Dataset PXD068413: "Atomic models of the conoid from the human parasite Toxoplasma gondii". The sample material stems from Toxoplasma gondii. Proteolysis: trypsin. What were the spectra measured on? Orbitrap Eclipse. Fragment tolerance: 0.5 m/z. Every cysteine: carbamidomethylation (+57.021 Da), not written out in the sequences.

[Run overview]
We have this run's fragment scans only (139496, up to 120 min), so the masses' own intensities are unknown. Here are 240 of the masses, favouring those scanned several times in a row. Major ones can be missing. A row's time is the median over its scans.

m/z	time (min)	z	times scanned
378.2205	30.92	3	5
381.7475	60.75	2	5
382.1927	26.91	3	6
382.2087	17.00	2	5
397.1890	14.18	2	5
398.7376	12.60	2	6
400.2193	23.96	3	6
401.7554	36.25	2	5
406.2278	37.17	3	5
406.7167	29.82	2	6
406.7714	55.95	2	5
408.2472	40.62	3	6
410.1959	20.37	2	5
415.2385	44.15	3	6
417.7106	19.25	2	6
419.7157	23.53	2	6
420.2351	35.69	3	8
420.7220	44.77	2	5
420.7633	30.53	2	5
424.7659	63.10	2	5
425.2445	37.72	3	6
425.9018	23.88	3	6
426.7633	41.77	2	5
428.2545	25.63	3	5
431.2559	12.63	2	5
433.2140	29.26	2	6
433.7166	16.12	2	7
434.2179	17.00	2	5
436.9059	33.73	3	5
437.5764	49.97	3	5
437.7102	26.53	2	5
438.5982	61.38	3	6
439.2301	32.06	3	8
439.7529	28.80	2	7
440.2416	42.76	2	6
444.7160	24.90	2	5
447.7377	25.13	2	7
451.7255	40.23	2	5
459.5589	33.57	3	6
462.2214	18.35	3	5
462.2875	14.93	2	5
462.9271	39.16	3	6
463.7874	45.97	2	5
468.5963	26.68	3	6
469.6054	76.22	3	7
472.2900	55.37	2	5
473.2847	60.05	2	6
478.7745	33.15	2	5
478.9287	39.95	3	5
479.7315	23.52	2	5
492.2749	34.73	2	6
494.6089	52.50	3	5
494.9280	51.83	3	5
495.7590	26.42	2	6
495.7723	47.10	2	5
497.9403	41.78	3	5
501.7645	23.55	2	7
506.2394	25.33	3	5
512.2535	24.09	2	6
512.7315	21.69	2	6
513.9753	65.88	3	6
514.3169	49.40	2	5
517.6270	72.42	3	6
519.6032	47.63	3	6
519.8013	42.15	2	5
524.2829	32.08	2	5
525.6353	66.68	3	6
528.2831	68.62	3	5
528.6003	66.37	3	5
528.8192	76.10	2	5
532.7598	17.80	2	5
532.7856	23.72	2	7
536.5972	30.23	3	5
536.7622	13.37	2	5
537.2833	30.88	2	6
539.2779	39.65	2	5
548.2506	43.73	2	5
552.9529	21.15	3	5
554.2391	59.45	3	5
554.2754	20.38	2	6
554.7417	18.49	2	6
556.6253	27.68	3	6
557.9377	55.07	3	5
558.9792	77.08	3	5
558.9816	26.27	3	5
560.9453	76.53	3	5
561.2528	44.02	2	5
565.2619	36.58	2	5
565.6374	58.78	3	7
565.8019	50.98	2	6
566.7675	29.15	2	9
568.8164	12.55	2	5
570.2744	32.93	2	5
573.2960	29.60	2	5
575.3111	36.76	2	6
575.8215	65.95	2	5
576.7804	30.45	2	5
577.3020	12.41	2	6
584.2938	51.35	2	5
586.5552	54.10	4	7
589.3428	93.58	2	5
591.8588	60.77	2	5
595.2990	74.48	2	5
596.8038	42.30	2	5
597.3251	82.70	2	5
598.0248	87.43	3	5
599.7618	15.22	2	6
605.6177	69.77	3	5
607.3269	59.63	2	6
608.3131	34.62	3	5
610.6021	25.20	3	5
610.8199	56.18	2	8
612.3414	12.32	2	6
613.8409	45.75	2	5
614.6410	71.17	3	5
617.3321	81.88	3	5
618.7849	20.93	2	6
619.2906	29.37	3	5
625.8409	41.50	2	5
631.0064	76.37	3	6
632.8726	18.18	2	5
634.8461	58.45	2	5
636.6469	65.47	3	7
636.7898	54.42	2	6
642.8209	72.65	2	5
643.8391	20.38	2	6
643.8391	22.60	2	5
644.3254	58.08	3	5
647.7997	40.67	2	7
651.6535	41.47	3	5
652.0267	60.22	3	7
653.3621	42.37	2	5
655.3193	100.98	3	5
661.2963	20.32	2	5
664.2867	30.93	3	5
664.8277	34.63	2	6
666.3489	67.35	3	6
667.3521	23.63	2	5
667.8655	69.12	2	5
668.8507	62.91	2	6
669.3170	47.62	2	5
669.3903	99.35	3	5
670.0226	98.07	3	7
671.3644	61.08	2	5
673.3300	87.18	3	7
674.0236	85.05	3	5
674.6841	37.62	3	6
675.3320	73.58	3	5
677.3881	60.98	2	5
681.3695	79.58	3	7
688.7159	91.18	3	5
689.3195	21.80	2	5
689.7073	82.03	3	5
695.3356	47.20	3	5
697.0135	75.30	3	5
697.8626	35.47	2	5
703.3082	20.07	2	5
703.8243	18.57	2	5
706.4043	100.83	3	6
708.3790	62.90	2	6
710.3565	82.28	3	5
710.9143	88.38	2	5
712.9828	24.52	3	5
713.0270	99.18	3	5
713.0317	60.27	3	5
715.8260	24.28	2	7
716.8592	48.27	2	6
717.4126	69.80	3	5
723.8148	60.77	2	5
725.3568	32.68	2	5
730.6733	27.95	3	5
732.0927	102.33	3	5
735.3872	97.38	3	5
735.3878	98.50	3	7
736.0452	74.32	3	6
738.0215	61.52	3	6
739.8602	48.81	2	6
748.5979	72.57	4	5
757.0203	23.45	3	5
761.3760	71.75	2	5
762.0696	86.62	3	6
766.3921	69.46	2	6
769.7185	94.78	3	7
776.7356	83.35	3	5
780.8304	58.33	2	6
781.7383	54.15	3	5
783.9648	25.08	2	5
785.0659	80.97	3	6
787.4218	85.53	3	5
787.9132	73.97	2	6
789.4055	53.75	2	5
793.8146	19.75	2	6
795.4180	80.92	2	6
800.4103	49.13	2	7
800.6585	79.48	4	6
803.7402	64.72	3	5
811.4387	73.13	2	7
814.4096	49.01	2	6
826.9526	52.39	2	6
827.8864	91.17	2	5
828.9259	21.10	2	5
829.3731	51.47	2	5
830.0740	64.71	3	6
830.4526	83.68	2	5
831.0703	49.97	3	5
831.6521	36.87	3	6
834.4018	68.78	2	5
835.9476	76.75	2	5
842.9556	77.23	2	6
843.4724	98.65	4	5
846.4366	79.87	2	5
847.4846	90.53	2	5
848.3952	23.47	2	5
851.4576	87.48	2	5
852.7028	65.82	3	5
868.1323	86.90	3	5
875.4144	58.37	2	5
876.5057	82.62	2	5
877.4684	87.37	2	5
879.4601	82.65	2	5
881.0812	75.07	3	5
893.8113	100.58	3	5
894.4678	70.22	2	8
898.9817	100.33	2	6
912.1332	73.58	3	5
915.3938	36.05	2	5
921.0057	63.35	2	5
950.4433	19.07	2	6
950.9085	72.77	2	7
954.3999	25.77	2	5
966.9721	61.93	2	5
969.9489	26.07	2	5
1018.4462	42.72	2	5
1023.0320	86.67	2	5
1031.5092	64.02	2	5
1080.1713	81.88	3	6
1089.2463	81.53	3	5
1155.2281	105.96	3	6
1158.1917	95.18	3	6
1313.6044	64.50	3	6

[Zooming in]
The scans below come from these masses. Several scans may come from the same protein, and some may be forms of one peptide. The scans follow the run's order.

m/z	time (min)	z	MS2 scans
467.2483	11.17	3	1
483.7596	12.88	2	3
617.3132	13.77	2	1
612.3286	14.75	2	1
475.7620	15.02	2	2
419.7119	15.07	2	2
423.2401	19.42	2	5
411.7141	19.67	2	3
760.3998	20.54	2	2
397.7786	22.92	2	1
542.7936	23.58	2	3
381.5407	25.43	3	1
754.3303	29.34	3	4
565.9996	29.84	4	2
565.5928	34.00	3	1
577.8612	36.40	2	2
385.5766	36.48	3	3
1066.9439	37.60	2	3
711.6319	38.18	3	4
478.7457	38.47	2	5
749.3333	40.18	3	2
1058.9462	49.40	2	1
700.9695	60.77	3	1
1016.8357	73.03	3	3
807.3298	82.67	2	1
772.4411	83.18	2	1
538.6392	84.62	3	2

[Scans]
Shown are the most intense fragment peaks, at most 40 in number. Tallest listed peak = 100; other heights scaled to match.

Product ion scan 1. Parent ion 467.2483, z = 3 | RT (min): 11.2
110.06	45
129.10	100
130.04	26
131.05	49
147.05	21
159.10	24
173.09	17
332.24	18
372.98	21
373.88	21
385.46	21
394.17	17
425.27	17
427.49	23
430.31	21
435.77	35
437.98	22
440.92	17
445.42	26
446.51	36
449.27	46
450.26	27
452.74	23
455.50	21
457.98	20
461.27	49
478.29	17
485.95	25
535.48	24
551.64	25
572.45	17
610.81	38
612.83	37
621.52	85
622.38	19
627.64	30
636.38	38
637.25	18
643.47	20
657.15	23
Fragment assignments: 147.05: y1+, 332.24: y3+, 445.42: y4+, 535.48: y9++, 621.52: y11++, 657.15: y12++, 159.10: b2+, 478.29: b9++, 627.64: b12++, 129.10: y1-H2O+, 131.05: a2+, 461.27: p-H2O+++, 110.06: H immonium
Proposed sequence: SAGDRETTHLGKK (99%)
From: Ribosomal L1p/L10e family protein (TGRH88_053730, A0A7J6JZQ0)

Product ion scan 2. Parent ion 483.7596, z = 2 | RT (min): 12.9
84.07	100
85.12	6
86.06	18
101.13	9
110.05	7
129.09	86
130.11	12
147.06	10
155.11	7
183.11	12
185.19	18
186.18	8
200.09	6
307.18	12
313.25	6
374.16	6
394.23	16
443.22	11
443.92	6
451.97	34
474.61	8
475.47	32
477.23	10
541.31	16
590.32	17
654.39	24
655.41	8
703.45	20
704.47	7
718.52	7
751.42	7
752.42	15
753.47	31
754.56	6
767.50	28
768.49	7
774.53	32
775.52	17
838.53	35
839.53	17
Fragment assignments: 147.06: y1+, 307.18: y2+, 394.23: y3+, 541.31: y4+, 654.39: y5+, 767.50: y6+, 838.53: y7+, 200.09: b2+, 313.25: b3+, 129.09: y1-H2O+, 183.11: b2-NH3+, 101.13: a1+, 86.06: L/I immonium, 655.41: y5+ M+1, 768.49: y6+ M+1, 839.53: y7+ M+1
Proposed sequence: KAILM(ox)SCK (99%)
From: COPI associated protein, putative (TGME49_260500, A0A125YRL0)

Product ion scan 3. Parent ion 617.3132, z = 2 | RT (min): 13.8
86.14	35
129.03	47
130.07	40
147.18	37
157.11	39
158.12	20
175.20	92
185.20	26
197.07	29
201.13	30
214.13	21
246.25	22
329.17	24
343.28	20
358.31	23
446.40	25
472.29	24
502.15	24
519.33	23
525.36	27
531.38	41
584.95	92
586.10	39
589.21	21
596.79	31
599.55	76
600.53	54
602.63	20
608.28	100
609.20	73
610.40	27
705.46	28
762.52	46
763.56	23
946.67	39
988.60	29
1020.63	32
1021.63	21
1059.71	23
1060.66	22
Fragment assignments: 175.20: y1+, 519.33: y5+, 705.46: y7+, 762.52: y8+, 446.40: y9++, 1020.63: y10+, 589.21: y11++, 214.13: b2+, 343.28: b3+, 472.29: b4+, 358.31: b7++, 1059.71: b11+, 157.11: y1-H2O+, 197.07: b2-NH3+, 608.28: p-H2O++, 86.14: L/I immonium, 763.56: y8+ M+1, 1021.63: y10+ M+1
Proposed sequence: GREEGSVSSGLR (99%)
From: Ribosomal L1p/L10e family protein (TGRH88_053730, A0A7J6JZQ0)

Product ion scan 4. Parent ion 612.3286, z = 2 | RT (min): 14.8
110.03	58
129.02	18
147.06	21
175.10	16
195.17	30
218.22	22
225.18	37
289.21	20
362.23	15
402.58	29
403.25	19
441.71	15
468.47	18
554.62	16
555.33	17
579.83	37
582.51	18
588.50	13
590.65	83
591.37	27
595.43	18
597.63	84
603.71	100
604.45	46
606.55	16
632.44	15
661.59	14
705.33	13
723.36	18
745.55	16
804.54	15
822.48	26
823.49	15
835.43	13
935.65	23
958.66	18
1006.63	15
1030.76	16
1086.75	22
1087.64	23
Fragment assignments: 147.06: y1+, 218.22: y2+, 289.21: y3+, 402.58: y4+, 588.50: y6+, 958.66: y11+, 1086.75: y13+, 195.17: b2+, 723.36: b9+, 362.23: b9++, 822.48: b10+, 935.65: b11+, 468.47: b11++, 1006.63: b12+, 705.33: b9-H2O+, 804.54: b10-H2O+, 603.71: p-H2O++, 823.49: b10+ M+1
Proposed sequence: HGAGAGNASVLAAK (99%)
From: Ribosomal L1p/L10e family protein (TGRH88_053730, A0A7J6JZQ0)

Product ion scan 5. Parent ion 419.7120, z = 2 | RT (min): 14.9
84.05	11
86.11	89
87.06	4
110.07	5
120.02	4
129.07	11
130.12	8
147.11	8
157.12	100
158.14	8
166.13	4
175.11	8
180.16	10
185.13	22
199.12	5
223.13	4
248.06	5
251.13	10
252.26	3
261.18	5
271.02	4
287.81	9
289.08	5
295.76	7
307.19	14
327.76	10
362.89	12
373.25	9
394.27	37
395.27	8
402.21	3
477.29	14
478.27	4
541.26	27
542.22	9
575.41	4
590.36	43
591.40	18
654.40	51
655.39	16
Compared with scan 2, this peptide measures about 128.10 Da lighter. Shared peaks include that scan's y1+, y2+, y3+, y4+ and y5+. Shifted by that mass: scan 2's b3+ to 185.13 (b2+ here).
Fragment assignments: 147.11: y1+, 307.19: y2+, 394.27: y3+, 541.26: y4+, 654.40: y5+, 327.76: y5++, 185.13: b2+, 129.07: y1-H2O+, 289.08: y2-H2O+, 157.12: a2+, 86.11: L/I immonium, 395.27: y3+ M+1, 542.22: y4+ M+1, 655.39: y5+ M+1
Proposed sequence: AILM(ox)SCK (99%)
From: COPI associated protein, putative (TGME49_260500, A0A125YRL0)

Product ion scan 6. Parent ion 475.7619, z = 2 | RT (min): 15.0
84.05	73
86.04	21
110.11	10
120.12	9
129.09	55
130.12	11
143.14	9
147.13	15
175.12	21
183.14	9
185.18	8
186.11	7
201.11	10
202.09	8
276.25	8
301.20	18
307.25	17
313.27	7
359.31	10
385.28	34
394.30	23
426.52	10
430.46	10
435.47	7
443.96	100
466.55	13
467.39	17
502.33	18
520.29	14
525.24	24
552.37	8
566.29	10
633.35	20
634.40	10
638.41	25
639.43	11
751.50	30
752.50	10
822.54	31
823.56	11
Compared with scan 2, this peptide measures about 16.00 Da lighter. Shared peaks include that scan's b3+, y1+, y2+ and y3+. Shifted by that mass: scan 2's y4+ to 525.24, y5+ to 638.41, y6+ to 751.50, y7+ to 822.54.
Fragment assignments: 147.13: y1+, 307.25: y2+, 394.30: y3+, 525.24: y4+, 638.41: y5+, 751.50: y6+, 822.54: y7+, 313.27: b3+, 426.52: b4+, 129.09: y1-H2O+, 183.14: b2-NH3+, 639.43: y5+ M+1, 752.50: y6+ M+1, 823.56: y7+ M+1
Proposed sequence: KAILMSCK (99%)
From: COPI associated protein, putative (TGME49_260500, A0A125YRL0)

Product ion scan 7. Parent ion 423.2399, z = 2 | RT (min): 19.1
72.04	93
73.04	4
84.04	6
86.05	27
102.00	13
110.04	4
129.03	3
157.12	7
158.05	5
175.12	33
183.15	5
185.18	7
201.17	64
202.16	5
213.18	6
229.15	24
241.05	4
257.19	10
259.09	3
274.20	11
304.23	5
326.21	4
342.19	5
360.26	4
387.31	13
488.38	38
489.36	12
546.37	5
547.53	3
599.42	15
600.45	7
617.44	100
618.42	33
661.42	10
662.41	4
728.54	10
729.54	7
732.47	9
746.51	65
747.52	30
Fragment assignments: 175.12: y1+, 274.20: y2+, 387.31: y3+, 488.38: y4+, 617.44: y5+, 746.51: y6+, 229.15: b2+, 157.12: y1-H2O+, 257.19: y2-NH3+, 599.42: y5-H2O+, 201.17: a2+, 86.05: L/I immonium, 489.36: y4+ M+1, 618.42: y5+ M+1, 747.52: y6+ M+1
Proposed sequence: VEETLVR (99%)
From: COPI associated protein, putative (TGME49_260500, A0A125YRL0)

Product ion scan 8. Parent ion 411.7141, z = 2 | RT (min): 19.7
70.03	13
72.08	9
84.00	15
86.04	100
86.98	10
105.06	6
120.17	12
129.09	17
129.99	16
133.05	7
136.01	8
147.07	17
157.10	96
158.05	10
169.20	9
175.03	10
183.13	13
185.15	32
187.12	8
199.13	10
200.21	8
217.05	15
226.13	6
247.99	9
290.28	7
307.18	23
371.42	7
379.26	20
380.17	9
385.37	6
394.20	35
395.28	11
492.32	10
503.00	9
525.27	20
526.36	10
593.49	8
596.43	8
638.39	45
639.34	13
Against scan 5, this peptide measures about 16.00 Da lighter. Recurring here: that scan's b2+, y1+, y2+ and y3+. Shifted by that mass: scan 5's y4+ to 525.27, y5+ to 638.39.
Fragment assignments: 147.07: y1+, 307.18: y2+, 394.20: y3+, 525.27: y4+, 638.39: y5+, 185.15: b2+, 129.09: y1-H2O+, 290.28: y2-NH3+, 157.10: a2+, 86.04: L/I immonium, 395.28: y3+ M+1, 639.34: y5+ M+1
Proposed sequence: AILMSCK (99%)
From: COPI associated protein, putative (TGME49_260500, A0A125YRL0)

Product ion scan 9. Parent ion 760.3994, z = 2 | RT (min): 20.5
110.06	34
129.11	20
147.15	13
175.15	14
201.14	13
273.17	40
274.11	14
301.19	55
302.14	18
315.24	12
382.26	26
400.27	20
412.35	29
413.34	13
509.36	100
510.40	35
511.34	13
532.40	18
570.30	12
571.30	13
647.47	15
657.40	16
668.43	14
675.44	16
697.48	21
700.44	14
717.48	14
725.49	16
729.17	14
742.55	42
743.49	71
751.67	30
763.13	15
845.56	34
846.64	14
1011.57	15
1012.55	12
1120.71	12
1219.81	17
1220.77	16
Fragment assignments: 147.15: y1+, 315.24: y3+, 412.35: y4+, 509.36: y5+, 845.56: y9+, 1120.71: y12+, 1219.81: y13+, 301.19: b2+, 400.27: b3+, 675.44: b6+, 1011.57: b10+, 129.11: y1-H2O+, 201.14: y2-NH3+, 382.26: b3-H2O+, 570.30: b5-H2O+, 571.30: b5-NH3+, 657.40: b6-H2O+, 273.17: a2+, 647.47: a6+, 751.67: p-H2O++, 510.40: y5+ M+1, 846.64: y9+ M+1, 1220.77: y13+ M+1
Proposed sequence: HYVSTSPPAAPPPAK (99%)
From: Ribosomal L1p/L10e family protein (TGRH88_053730, A0A7J6JZQ0)

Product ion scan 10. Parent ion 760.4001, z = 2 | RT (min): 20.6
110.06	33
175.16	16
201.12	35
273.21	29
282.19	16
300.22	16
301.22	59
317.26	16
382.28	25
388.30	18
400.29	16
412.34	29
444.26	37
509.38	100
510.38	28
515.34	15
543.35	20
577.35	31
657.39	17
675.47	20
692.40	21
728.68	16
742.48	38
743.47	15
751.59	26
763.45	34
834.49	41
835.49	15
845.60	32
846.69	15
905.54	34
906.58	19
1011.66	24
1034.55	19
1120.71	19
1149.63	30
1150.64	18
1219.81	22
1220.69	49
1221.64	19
The same precursor as scan 9 and at about the same time. Shared peaks include that scan's b3+, b6+, b10+, y4+, y5+, y9+, y12+ and y13+.
Fragment assignments: 412.34: y4+, 509.38: y5+, 845.60: y9+, 1120.71: y12+, 1219.81: y13+, 301.22: b2+, 400.29: b3+, 675.47: b6+, 1011.66: b10+, 382.28: b3-H2O+, 657.39: b6-H2O+, 273.21: a2+, 751.59: p-H2O++, 510.38: y5+ M+1, 846.69: y9+ M+1
Proposed sequence: HYVSTSPPAAPPPAK (90%)
From: Ribosomal L1p/L10e family protein (TGRH88_053730, A0A7J6JZQ0)

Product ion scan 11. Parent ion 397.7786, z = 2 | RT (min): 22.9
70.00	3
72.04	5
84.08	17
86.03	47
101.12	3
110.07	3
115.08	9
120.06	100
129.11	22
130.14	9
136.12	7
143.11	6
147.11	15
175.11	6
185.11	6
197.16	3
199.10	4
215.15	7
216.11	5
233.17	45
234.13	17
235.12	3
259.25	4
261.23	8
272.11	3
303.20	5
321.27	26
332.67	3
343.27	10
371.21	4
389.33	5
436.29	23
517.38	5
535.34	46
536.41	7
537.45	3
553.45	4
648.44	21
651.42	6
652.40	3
Fragment assignments: no ion series assigned
Proposed sequence: none found

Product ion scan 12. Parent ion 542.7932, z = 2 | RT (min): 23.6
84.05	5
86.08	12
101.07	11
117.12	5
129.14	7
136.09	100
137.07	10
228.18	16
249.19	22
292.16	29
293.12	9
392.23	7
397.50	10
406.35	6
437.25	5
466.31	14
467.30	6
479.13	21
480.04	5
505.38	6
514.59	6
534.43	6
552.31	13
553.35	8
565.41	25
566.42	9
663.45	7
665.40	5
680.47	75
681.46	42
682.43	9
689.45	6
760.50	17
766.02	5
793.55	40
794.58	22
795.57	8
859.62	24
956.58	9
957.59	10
Fragment assignments: 466.31: y3+, 565.41: y4+, 680.47: y5+, 793.55: y6+, 397.50: y6++, 956.58: y7+, 479.13: y7++, 514.59: y8++, 292.16: b3+, 663.45: y5-NH3+, 505.38: y8-H2O++, 101.07: a2+, 86.08: L/I immonium, 136.09: Y immonium, 467.30: y3+ M+1, 566.42: y4+ M+1, 681.46: y5+ M+1, 794.58: y6+ M+1
Proposed sequence: GAYIDVYRK (99%)
From: COPI associated protein, putative (TGME49_260500, A0A125YRL0)

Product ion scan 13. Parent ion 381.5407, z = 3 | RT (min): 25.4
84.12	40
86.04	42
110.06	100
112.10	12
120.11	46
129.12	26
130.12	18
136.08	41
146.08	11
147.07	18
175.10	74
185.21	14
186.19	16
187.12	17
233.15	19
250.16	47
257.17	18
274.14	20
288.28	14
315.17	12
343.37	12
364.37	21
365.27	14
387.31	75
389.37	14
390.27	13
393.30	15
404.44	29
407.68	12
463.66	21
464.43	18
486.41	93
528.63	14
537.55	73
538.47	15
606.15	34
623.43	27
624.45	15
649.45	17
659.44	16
Fragment assignments: no ion series assigned
Proposed sequence: none found

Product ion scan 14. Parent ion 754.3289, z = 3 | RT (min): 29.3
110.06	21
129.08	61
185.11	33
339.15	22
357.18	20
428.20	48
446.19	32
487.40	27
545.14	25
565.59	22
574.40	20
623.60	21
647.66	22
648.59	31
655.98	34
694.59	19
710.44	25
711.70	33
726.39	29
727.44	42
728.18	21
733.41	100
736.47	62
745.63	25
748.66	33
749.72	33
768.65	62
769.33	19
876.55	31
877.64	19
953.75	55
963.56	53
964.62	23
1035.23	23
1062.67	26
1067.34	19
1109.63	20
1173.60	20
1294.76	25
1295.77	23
Fragment assignments: 694.59: y5+, 1173.60: y9+, 655.98: y10++, 768.65: y12++, 876.55: y14++, 1067.34: y17++, 711.70: y17+++, 726.39: b6+, 545.14: b9++ or y13-H2O+++, 748.66: p-H2O+++, 110.06: H immonium
Proposed sequence: KYAM(ox)TDPQHGM(ox)QFEEFNR (90%)
From: COPI associated protein, putative (TGME49_260500, A0A125YRL0)

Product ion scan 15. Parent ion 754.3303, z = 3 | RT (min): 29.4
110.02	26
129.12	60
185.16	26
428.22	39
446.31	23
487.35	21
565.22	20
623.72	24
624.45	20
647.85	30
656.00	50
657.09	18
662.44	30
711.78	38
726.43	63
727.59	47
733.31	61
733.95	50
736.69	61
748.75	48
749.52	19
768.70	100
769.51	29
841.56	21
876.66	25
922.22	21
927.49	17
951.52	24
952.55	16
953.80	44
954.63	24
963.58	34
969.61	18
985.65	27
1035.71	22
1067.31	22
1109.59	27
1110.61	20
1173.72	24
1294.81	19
Same precursor as scan 14 and at about the same time. Recurring here: that scan's b6+, y9+, y10++, y12++, y14++, y17++ and y17+++.
Fragment assignments: 565.22: y4+, 841.56: y6+, 969.61: y7+, 1173.72: y9+, 656.00: y10++, 768.70: y12++, 876.66: y14++, 985.65: y16++, 1067.31: y17++, 711.78: y17+++, 726.43: b6+, 951.52: b8+, 748.75: p-H2O+++, 110.02: H immonium, 952.55: b8+ M+1
Proposed sequence: KYAM(ox)TDPQHGM(ox)QFEEFNR (99%)
From: COPI associated protein, putative (TGME49_260500, A0A125YRL0)

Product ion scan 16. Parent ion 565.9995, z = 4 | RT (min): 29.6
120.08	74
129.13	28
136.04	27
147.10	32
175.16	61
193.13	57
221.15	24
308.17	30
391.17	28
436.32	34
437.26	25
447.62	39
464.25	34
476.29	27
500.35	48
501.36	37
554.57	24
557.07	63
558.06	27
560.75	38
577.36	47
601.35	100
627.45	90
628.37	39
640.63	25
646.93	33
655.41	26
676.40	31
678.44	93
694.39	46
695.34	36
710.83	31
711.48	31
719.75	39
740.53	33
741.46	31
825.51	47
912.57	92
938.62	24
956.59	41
Fragment assignments: 175.16: y1+, 436.32: y3+, 694.39: y5+, 719.75: y11++, 476.29: b8++, 646.93: b11++, 710.83: b12++, 120.08: F immonium, 136.04: Y immonium
Proposed sequence: KYAM(ox)TDPQHGM(ox)QFEEFNR (99%)
From: COPI associated protein, putative (TGME49_260500, A0A125YRL0)

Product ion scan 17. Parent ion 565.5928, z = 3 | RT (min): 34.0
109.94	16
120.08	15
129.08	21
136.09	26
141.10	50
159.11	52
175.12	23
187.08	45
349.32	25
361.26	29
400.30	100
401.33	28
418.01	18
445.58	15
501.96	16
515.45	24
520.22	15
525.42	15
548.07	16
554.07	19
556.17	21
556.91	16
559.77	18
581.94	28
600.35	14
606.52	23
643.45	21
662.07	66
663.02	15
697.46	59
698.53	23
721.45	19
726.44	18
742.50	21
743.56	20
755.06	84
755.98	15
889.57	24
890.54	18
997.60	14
Fragment assignments: 175.12: y1+, 400.30: y3+, 515.45: y4+, 643.45: y5+, 742.50: y6+, 889.57: y7+, 445.58: y7++, 501.96: y8++, 662.07: y10++, 726.44: y11++, 755.06: y12++, 187.08: b2+, 159.11: a2+, 581.94: y9++ or b10-H2O++, 559.77: p-H2O+++, 120.08: F immonium, 401.33: y3+ M+1
Proposed sequence: GEGECCLFVKDPQR (99%)
From: Ribosomal L1p/L10e family protein (TGRH88_053730, A0A7J6JZQ0)

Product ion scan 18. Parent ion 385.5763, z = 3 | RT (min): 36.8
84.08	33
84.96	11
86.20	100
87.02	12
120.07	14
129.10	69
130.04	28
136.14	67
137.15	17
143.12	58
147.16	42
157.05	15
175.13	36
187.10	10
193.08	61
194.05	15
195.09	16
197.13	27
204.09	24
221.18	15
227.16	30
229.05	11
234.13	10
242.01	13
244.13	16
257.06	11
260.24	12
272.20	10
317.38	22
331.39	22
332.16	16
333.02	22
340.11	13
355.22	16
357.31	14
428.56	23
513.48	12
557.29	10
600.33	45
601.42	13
Fragment assignments: 147.16: y1+, 204.09: y2+, 317.38: y3+, 513.48: y5+, 428.56: y8++, 129.10: y1-H2O+, 272.20: a3+, 86.20: L/I immonium
Proposed sequence: IADKLTPVLGK (99%)
From: Ribosomal L1p/L10e family protein (TGRH88_053730, A0A7J6JZQ0)

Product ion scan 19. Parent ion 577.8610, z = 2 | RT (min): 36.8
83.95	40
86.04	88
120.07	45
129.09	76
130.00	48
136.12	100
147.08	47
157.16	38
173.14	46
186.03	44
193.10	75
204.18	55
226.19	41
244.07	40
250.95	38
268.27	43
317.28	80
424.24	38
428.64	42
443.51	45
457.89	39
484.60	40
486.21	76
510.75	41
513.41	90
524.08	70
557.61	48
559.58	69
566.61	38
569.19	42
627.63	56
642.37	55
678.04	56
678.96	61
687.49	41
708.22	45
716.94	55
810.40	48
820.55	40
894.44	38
The same neutral mass as scan 18, at another charge and at about the same time. Recurring here: scan 18's y1+, y2+, y3+ and y5+.
Fragment assignments: 147.08: y1+, 204.18: y2+, 317.28: y3+, 513.41: y5+, 642.37: b6+, 129.09: y1-H2O+, 820.55: b8-H2O+, 157.16: a2+, 569.19: p-H2O++
Proposed sequence: IADKLTPVLGK (99%)
From: Ribosomal L1p/L10e family protein (TGRH88_053730, A0A7J6JZQ0)

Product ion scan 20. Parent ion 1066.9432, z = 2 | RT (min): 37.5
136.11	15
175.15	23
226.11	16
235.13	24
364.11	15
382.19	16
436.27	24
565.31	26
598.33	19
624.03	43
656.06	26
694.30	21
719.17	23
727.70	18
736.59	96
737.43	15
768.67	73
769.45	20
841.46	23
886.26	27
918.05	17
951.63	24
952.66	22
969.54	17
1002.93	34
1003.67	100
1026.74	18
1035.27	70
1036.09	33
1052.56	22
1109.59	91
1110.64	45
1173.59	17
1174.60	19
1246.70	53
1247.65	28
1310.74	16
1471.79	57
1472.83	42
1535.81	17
Compared with scan 14, the neutral mass is about 128.09 Da lighter. Shared peaks include scan 14's y5+, y9+, y10++ and y12++. Moved by the same mass: that scan's b6+ to 598.33 (b5+ here).
Fragment assignments: 175.15: y1+, 436.27: y3+, 565.31: y4+, 694.30: y5+, 841.46: y6+, 969.54: y7+, 1173.59: y9+, 1310.74: y10+, 656.06: y10++, 1535.81: y12+, 768.67: y12++, 235.13: b2+, 382.19: b3+, 598.33: b5+, 364.11: b3-H2O+
Proposed sequence: YAM(ox)TDPQHGM(ox)QFEEFNR (99%)
From: COPI associated protein, putative (TGME49_260500, A0A125YRL0)

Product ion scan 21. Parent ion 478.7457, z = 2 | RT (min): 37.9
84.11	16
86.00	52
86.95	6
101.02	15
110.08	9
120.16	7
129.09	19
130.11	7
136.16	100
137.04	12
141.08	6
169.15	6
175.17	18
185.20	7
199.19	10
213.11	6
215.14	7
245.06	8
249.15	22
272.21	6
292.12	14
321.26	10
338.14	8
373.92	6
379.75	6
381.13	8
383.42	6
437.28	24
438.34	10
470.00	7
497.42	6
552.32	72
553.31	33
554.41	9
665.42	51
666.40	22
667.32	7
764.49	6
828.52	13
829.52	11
Relative to scan 12, this peptide measures about 128.09 Da lighter. Recurring here: that scan's b3+. Moved by the same mass: scan 12's y3+ to 338.14 (y2+ here), y4+ to 437.28 (y3+ here), y5+ to 552.32 (y4+ here), y6+ to 665.42 (y5+ here), y7+ to 828.52 (y6+ here).
Fragment assignments: 175.17: y1+, 338.14: y2+, 437.28: y3+, 552.32: y4+, 665.42: y5+, 828.52: y6+, 129.09: b2+, 292.12: b3+, 321.26: y2-NH3+, 764.49: b7-H2O+, 101.02: a2+, 470.00: p-H2O++, 86.00: L/I immonium, 136.16: Y immonium, 438.34: y3+ M+1, 553.31: y4+ M+1, 666.40: y5+ M+1
Proposed sequence: GAYIDVYR (99%)
From: COPI associated protein, putative (TGME49_260500, A0A125YRL0)

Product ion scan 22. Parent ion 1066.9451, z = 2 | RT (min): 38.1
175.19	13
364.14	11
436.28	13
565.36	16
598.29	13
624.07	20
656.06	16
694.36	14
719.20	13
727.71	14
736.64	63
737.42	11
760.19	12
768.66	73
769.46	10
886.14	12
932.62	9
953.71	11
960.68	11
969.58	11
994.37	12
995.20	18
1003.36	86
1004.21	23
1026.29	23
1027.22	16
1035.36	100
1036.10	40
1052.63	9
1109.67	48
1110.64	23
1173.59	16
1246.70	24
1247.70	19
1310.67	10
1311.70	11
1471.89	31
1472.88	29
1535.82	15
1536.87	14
The same precursor as scan 20. The peaks in common include scan 20's y4+, y5+, y7+, y9+, y10+, y10++, y12+ and y12++.
Fragment assignments: 175.19: y1+, 436.28: y3+, 565.36: y4+, 694.36: y5+, 969.58: y7+, 1173.59: y9+, 1310.67: y10+, 656.06: y10++, 1535.82: y12+, 768.66: y12++, 598.29: b5+, 364.14: b3-H2O+, 1536.87: y12+ M+1
Proposed sequence: YAM(ox)TDPQHGM(ox)QFEEFNR (99%)
From: COPI associated protein, putative (TGME49_260500, A0A125YRL0)

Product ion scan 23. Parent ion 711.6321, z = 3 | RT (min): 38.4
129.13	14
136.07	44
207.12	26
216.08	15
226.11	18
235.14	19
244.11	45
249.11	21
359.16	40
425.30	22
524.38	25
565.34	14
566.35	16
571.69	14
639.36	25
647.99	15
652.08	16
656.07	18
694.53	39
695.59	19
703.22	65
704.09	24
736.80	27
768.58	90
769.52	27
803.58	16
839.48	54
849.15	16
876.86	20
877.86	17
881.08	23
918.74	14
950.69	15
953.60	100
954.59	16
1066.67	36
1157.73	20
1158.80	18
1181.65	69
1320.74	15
The same neutral mass as scan 22, in a different charge state and at about the same time. Recurring here: scan 22's y4+, y5+, y10++ and y12++.
Fragment assignments: 565.34: y4+, 694.53: y5+, 656.07: y10++, 768.58: y12++, 876.86: y14++, 235.14: b2+, 136.07: Y immonium, 695.59: y5+ M+1
Proposed sequence: YAM(ox)TDPQHGM(ox)QFEEFNR (99%)
From: COPI associated protein, putative (TGME49_260500, A0A125YRL0)

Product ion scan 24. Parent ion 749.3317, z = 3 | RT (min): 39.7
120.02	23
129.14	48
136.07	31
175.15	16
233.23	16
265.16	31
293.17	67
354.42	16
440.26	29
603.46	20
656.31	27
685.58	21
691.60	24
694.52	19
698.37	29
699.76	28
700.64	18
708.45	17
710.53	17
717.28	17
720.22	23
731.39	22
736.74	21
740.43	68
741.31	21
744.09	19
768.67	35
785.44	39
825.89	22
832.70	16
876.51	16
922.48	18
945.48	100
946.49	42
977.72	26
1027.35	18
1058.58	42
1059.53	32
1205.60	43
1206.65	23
Fragment assignments: 175.15: y1+, 720.22: y11++, 768.67: y12++, 825.89: y13++, 876.51: y14++, 977.72: y16++, 694.52: y5+ or b12-NH3++, 120.02: F immonium, 136.07: Y immonium
Proposed sequence: KYAMTDPQHGM(ox)QFEEFNR at M+1 (85%)
From: COPI associated protein, putative (TGME49_260500, A0A125YRL0)

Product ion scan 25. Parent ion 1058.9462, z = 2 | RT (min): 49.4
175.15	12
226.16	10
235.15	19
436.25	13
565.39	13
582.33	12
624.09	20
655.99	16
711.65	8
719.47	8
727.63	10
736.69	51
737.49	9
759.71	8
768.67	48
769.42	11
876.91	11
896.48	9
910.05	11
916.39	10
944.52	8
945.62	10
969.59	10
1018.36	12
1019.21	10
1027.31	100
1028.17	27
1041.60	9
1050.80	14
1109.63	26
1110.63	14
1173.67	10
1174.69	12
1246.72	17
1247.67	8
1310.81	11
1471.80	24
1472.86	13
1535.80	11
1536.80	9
Compared with scan 20, the neutral mass is about 15.99 Da lighter. Shared peaks include that scan's y3+, y4+, y7+, y9+, y10+, y10++, y12+ and y12++. Shifted by that mass: scan 20's b5+ to 582.33.
Fragment assignments: 175.15: y1+, 436.25: y3+, 565.39: y4+, 969.59: y7+, 1173.67: y9+, 1310.81: y10+, 655.99: y10++, 1535.80: y12+, 768.67: y12++, 235.15: b2+, 582.33: b5+, 944.52: b8+, 1536.80: y12+ M+1
Proposed sequence: YAMTDPQHGM(ox)QFEEFNR (99%)
From: COPI associated protein, putative (TGME49_260500, A0A125YRL0)

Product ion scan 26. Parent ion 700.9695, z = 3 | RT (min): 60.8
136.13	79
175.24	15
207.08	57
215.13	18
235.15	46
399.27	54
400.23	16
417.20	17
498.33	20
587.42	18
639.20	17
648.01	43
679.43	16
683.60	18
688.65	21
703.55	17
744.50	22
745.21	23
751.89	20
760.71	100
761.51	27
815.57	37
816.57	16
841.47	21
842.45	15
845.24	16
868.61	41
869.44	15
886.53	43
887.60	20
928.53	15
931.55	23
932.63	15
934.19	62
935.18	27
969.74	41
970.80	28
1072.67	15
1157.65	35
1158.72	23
Against scan 25, the neutral mass is about 15.99 Da lighter. The peaks in common include that scan's b2+ and y1+. Shifted by that mass, divided by the ion's charge: scan 25's y9+ to 1157.65, y10++ to 648.01, y12++ to 760.71.
Fragment assignments: 175.24: y1+, 841.47: y6+, 1157.65: y9+, 648.01: y10++, 760.71: y12++, 868.61: y14++, 934.19: y15++, 235.15: b2+, 679.43: b6+, 207.08: a2+, 969.74: y16++ or y7+, 136.13: Y immonium, 842.45: y6+ M+1, 1158.72: y9+ M+1
Proposed sequence: YAMTDPQHGMQFEEFNR (99%)
From: COPI associated protein, putative (TGME49_260500, A0A125YRL0)

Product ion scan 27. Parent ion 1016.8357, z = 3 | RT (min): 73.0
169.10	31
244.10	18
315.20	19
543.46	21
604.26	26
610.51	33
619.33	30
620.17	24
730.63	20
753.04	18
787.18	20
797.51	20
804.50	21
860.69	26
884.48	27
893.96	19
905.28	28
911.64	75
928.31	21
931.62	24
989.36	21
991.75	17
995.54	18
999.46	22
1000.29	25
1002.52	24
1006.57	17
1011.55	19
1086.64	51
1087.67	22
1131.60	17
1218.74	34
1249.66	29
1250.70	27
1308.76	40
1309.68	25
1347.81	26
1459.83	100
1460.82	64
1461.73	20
Fragment assignments: 797.51: y7+, 884.48: y8+, 999.46: y9+, 1086.64: y10+, 1249.66: y11+, 1459.83: y13+, 1308.76: b13+, 804.50: b8-H2O+, 619.33: b12++ or b6-NH3+, 730.63: y13++ or b15-NH3++, 787.18: y14++ or b16-NH3++, 1087.67: y10+ M+1, 1250.70: y11+ M+1, 1309.68: b13+ M+1, 1460.82: y13+ M+1
Proposed sequence: NTIHAVSVQATDAPALPIYSDSSYTEAAR (90%)
From: Ribosomal L1p/L10e family protein (TGRH88_053730, A0A7J6JZQ0)

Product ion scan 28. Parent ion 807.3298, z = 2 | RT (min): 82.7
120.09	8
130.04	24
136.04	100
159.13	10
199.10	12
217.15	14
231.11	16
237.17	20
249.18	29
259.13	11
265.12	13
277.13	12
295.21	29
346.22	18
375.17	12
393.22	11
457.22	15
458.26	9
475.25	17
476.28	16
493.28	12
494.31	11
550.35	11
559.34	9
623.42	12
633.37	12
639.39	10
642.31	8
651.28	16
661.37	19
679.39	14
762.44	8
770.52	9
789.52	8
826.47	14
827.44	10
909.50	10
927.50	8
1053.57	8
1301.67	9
Fragment assignments: 295.21: y2+, 277.13: b2+, 493.28: b4+, 679.39: b5+, 826.47: b6+, 927.50: b7+, 259.13: b2-H2O+, 346.22: b3-H2O+, 475.25: b4-H2O+, 661.37: b5-H2O+, 909.50: b7-H2O+, 1053.57: b9-H2O+, 249.18: a2+, 651.28: a5+, 120.09: F immonium, 136.04: Y immonium, 159.13: W immonium
Proposed sequence: EFSEWM(ox)TGSM(ox)TYL (99%)
From: COPI associated protein, putative (TGME49_260500, A0A125YRL0)

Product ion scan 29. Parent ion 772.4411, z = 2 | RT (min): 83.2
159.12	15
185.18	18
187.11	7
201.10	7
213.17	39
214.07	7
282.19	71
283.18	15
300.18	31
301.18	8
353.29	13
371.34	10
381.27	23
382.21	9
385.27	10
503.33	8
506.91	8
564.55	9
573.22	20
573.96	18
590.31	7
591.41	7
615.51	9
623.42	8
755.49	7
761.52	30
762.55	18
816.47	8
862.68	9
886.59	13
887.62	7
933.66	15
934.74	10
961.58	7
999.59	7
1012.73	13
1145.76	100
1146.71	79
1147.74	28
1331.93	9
Fragment assignments: 761.52: y7+, 862.68: y8+, 933.66: y9+, 1145.76: y11+, 1331.93: y13+, 213.17: b2+, 300.18: b3+, 564.55: y11-H2O++, 282.19: b3-H2O+, 185.18: a2+, 371.34: a4+, 755.49: a8+, 999.59: a10+, 381.27: b4-H2O+ or y7++, 762.55: y7+ M+1, 934.74: y9+ M+1, 1146.71: y11+ M+1
Proposed sequence: VLSVPDATPFSAVIK (90%)
From: Ubiquitin-fold modifier 1 (TGME49_311110, A0A125YFZ2)

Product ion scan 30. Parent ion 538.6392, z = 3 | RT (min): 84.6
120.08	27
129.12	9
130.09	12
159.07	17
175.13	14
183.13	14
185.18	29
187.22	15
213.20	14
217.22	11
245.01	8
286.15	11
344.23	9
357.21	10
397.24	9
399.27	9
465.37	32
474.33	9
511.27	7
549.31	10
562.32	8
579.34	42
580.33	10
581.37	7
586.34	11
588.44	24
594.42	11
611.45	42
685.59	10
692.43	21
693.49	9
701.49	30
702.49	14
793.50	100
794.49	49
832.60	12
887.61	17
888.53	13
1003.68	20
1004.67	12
Fragment assignments: no ion series assigned
Proposed sequence: no reliable match

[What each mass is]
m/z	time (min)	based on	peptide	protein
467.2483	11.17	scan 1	SAGDRETTHLGKK	Ribosomal L1p/L10e family protein (A0A7J6JZQ0)
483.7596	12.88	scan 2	KAILM(ox)SCK	COPI associated protein, putative (A0A125YRL0)
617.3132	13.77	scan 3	GREEGSVSSGLR	Ribosomal L1p/L10e family protein (A0A7J6JZQ0)
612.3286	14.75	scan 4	HGAGAGNASVLAAK	Ribosomal L1p/L10e family protein (A0A7J6JZQ0)
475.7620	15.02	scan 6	KAILMSCK	COPI associated protein, putative (A0A125YRL0)
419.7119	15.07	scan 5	AILM(ox)SCK	COPI associated protein, putative (A0A125YRL0)
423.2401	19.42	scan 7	VEETLVR	COPI associated protein, putative (A0A125YRL0)
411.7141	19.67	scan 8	AILMSCK	COPI associated protein, putative (A0A125YRL0)
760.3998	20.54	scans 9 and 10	HYVSTSPPAAPPPAK	Ribosomal L1p/L10e family protein (A0A7J6JZQ0)
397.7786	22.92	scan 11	unlabelled	-
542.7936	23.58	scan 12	GAYIDVYRK	COPI associated protein, putative (A0A125YRL0)
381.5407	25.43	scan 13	unlabelled	-
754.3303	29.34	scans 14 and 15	KYAM(ox)TDPQHGM(ox)QFEEFNR	COPI associated protein, putative (A0A125YRL0)
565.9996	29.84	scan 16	KYAM(ox)TDPQHGM(ox)QFEEFNR	COPI associated protein, putative (A0A125YRL0)
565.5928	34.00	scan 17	GEGECCLFVKDPQR	Ribosomal L1p/L10e family protein (A0A7J6JZQ0)
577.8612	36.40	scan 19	IADKLTPVLGK	Ribosomal L1p/L10e family protein (A0A7J6JZQ0)
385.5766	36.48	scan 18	IADKLTPVLGK	Ribosomal L1p/L10e family protein (A0A7J6JZQ0)
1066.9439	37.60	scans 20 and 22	YAM(ox)TDPQHGM(ox)QFEEFNR	COPI associated protein, putative (A0A125YRL0)
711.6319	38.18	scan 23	YAM(ox)TDPQHGM(ox)QFEEFNR	COPI associated protein, putative (A0A125YRL0)
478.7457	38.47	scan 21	GAYIDVYR	COPI associated protein, putative (A0A125YRL0)
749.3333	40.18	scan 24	KYAMTDPQHGM(ox)QFEEFNR at M+1	COPI associated protein, putative (A0A125YRL0)
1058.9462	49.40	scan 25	YAMTDPQHGM(ox)QFEEFNR	COPI associated protein, putative (A0A125YRL0)
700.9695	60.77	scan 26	YAMTDPQHGMQFEEFNR	COPI associated protein, putative (A0A125YRL0)
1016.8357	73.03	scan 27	NTIHAVSVQATDAPALPIYSDSSYTEAAR	Ribosomal L1p/L10e family protein (A0A7J6JZQ0)
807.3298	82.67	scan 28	EFSEWM(ox)TGSM(ox)TYL	COPI associated protein, putative (A0A125YRL0)
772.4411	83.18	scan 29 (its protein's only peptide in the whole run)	VLSVPDATPFSAVIK	Ubiquitin-fold modifier 1 (A0A125YFZ2) (rests on one peptide)
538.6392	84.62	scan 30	unlabelled	-

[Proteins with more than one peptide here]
- Scans 1, 3, 4, 9, 10, 17, 18, 19 and 27: 7 peptides of Ribosomal L1p/L10e family protein (TGRH88_053730, A0A7J6JZQ0). These scans cover residues 16-27, 73-85, 177-190, 239-249, 326-369 and 391-404 of its 469 residues.
- Scans 2, 5, 6, 7, 8, 12, 14, 15, 16, 20, 21, 22, 23, 24, 25, 26 and 28: 8 peptides of COPI associated protein, putative (TGME49_260500, A0A125YRL0). These scans cover residues 43-49, 189-222 and 258-270 of its 270 residues.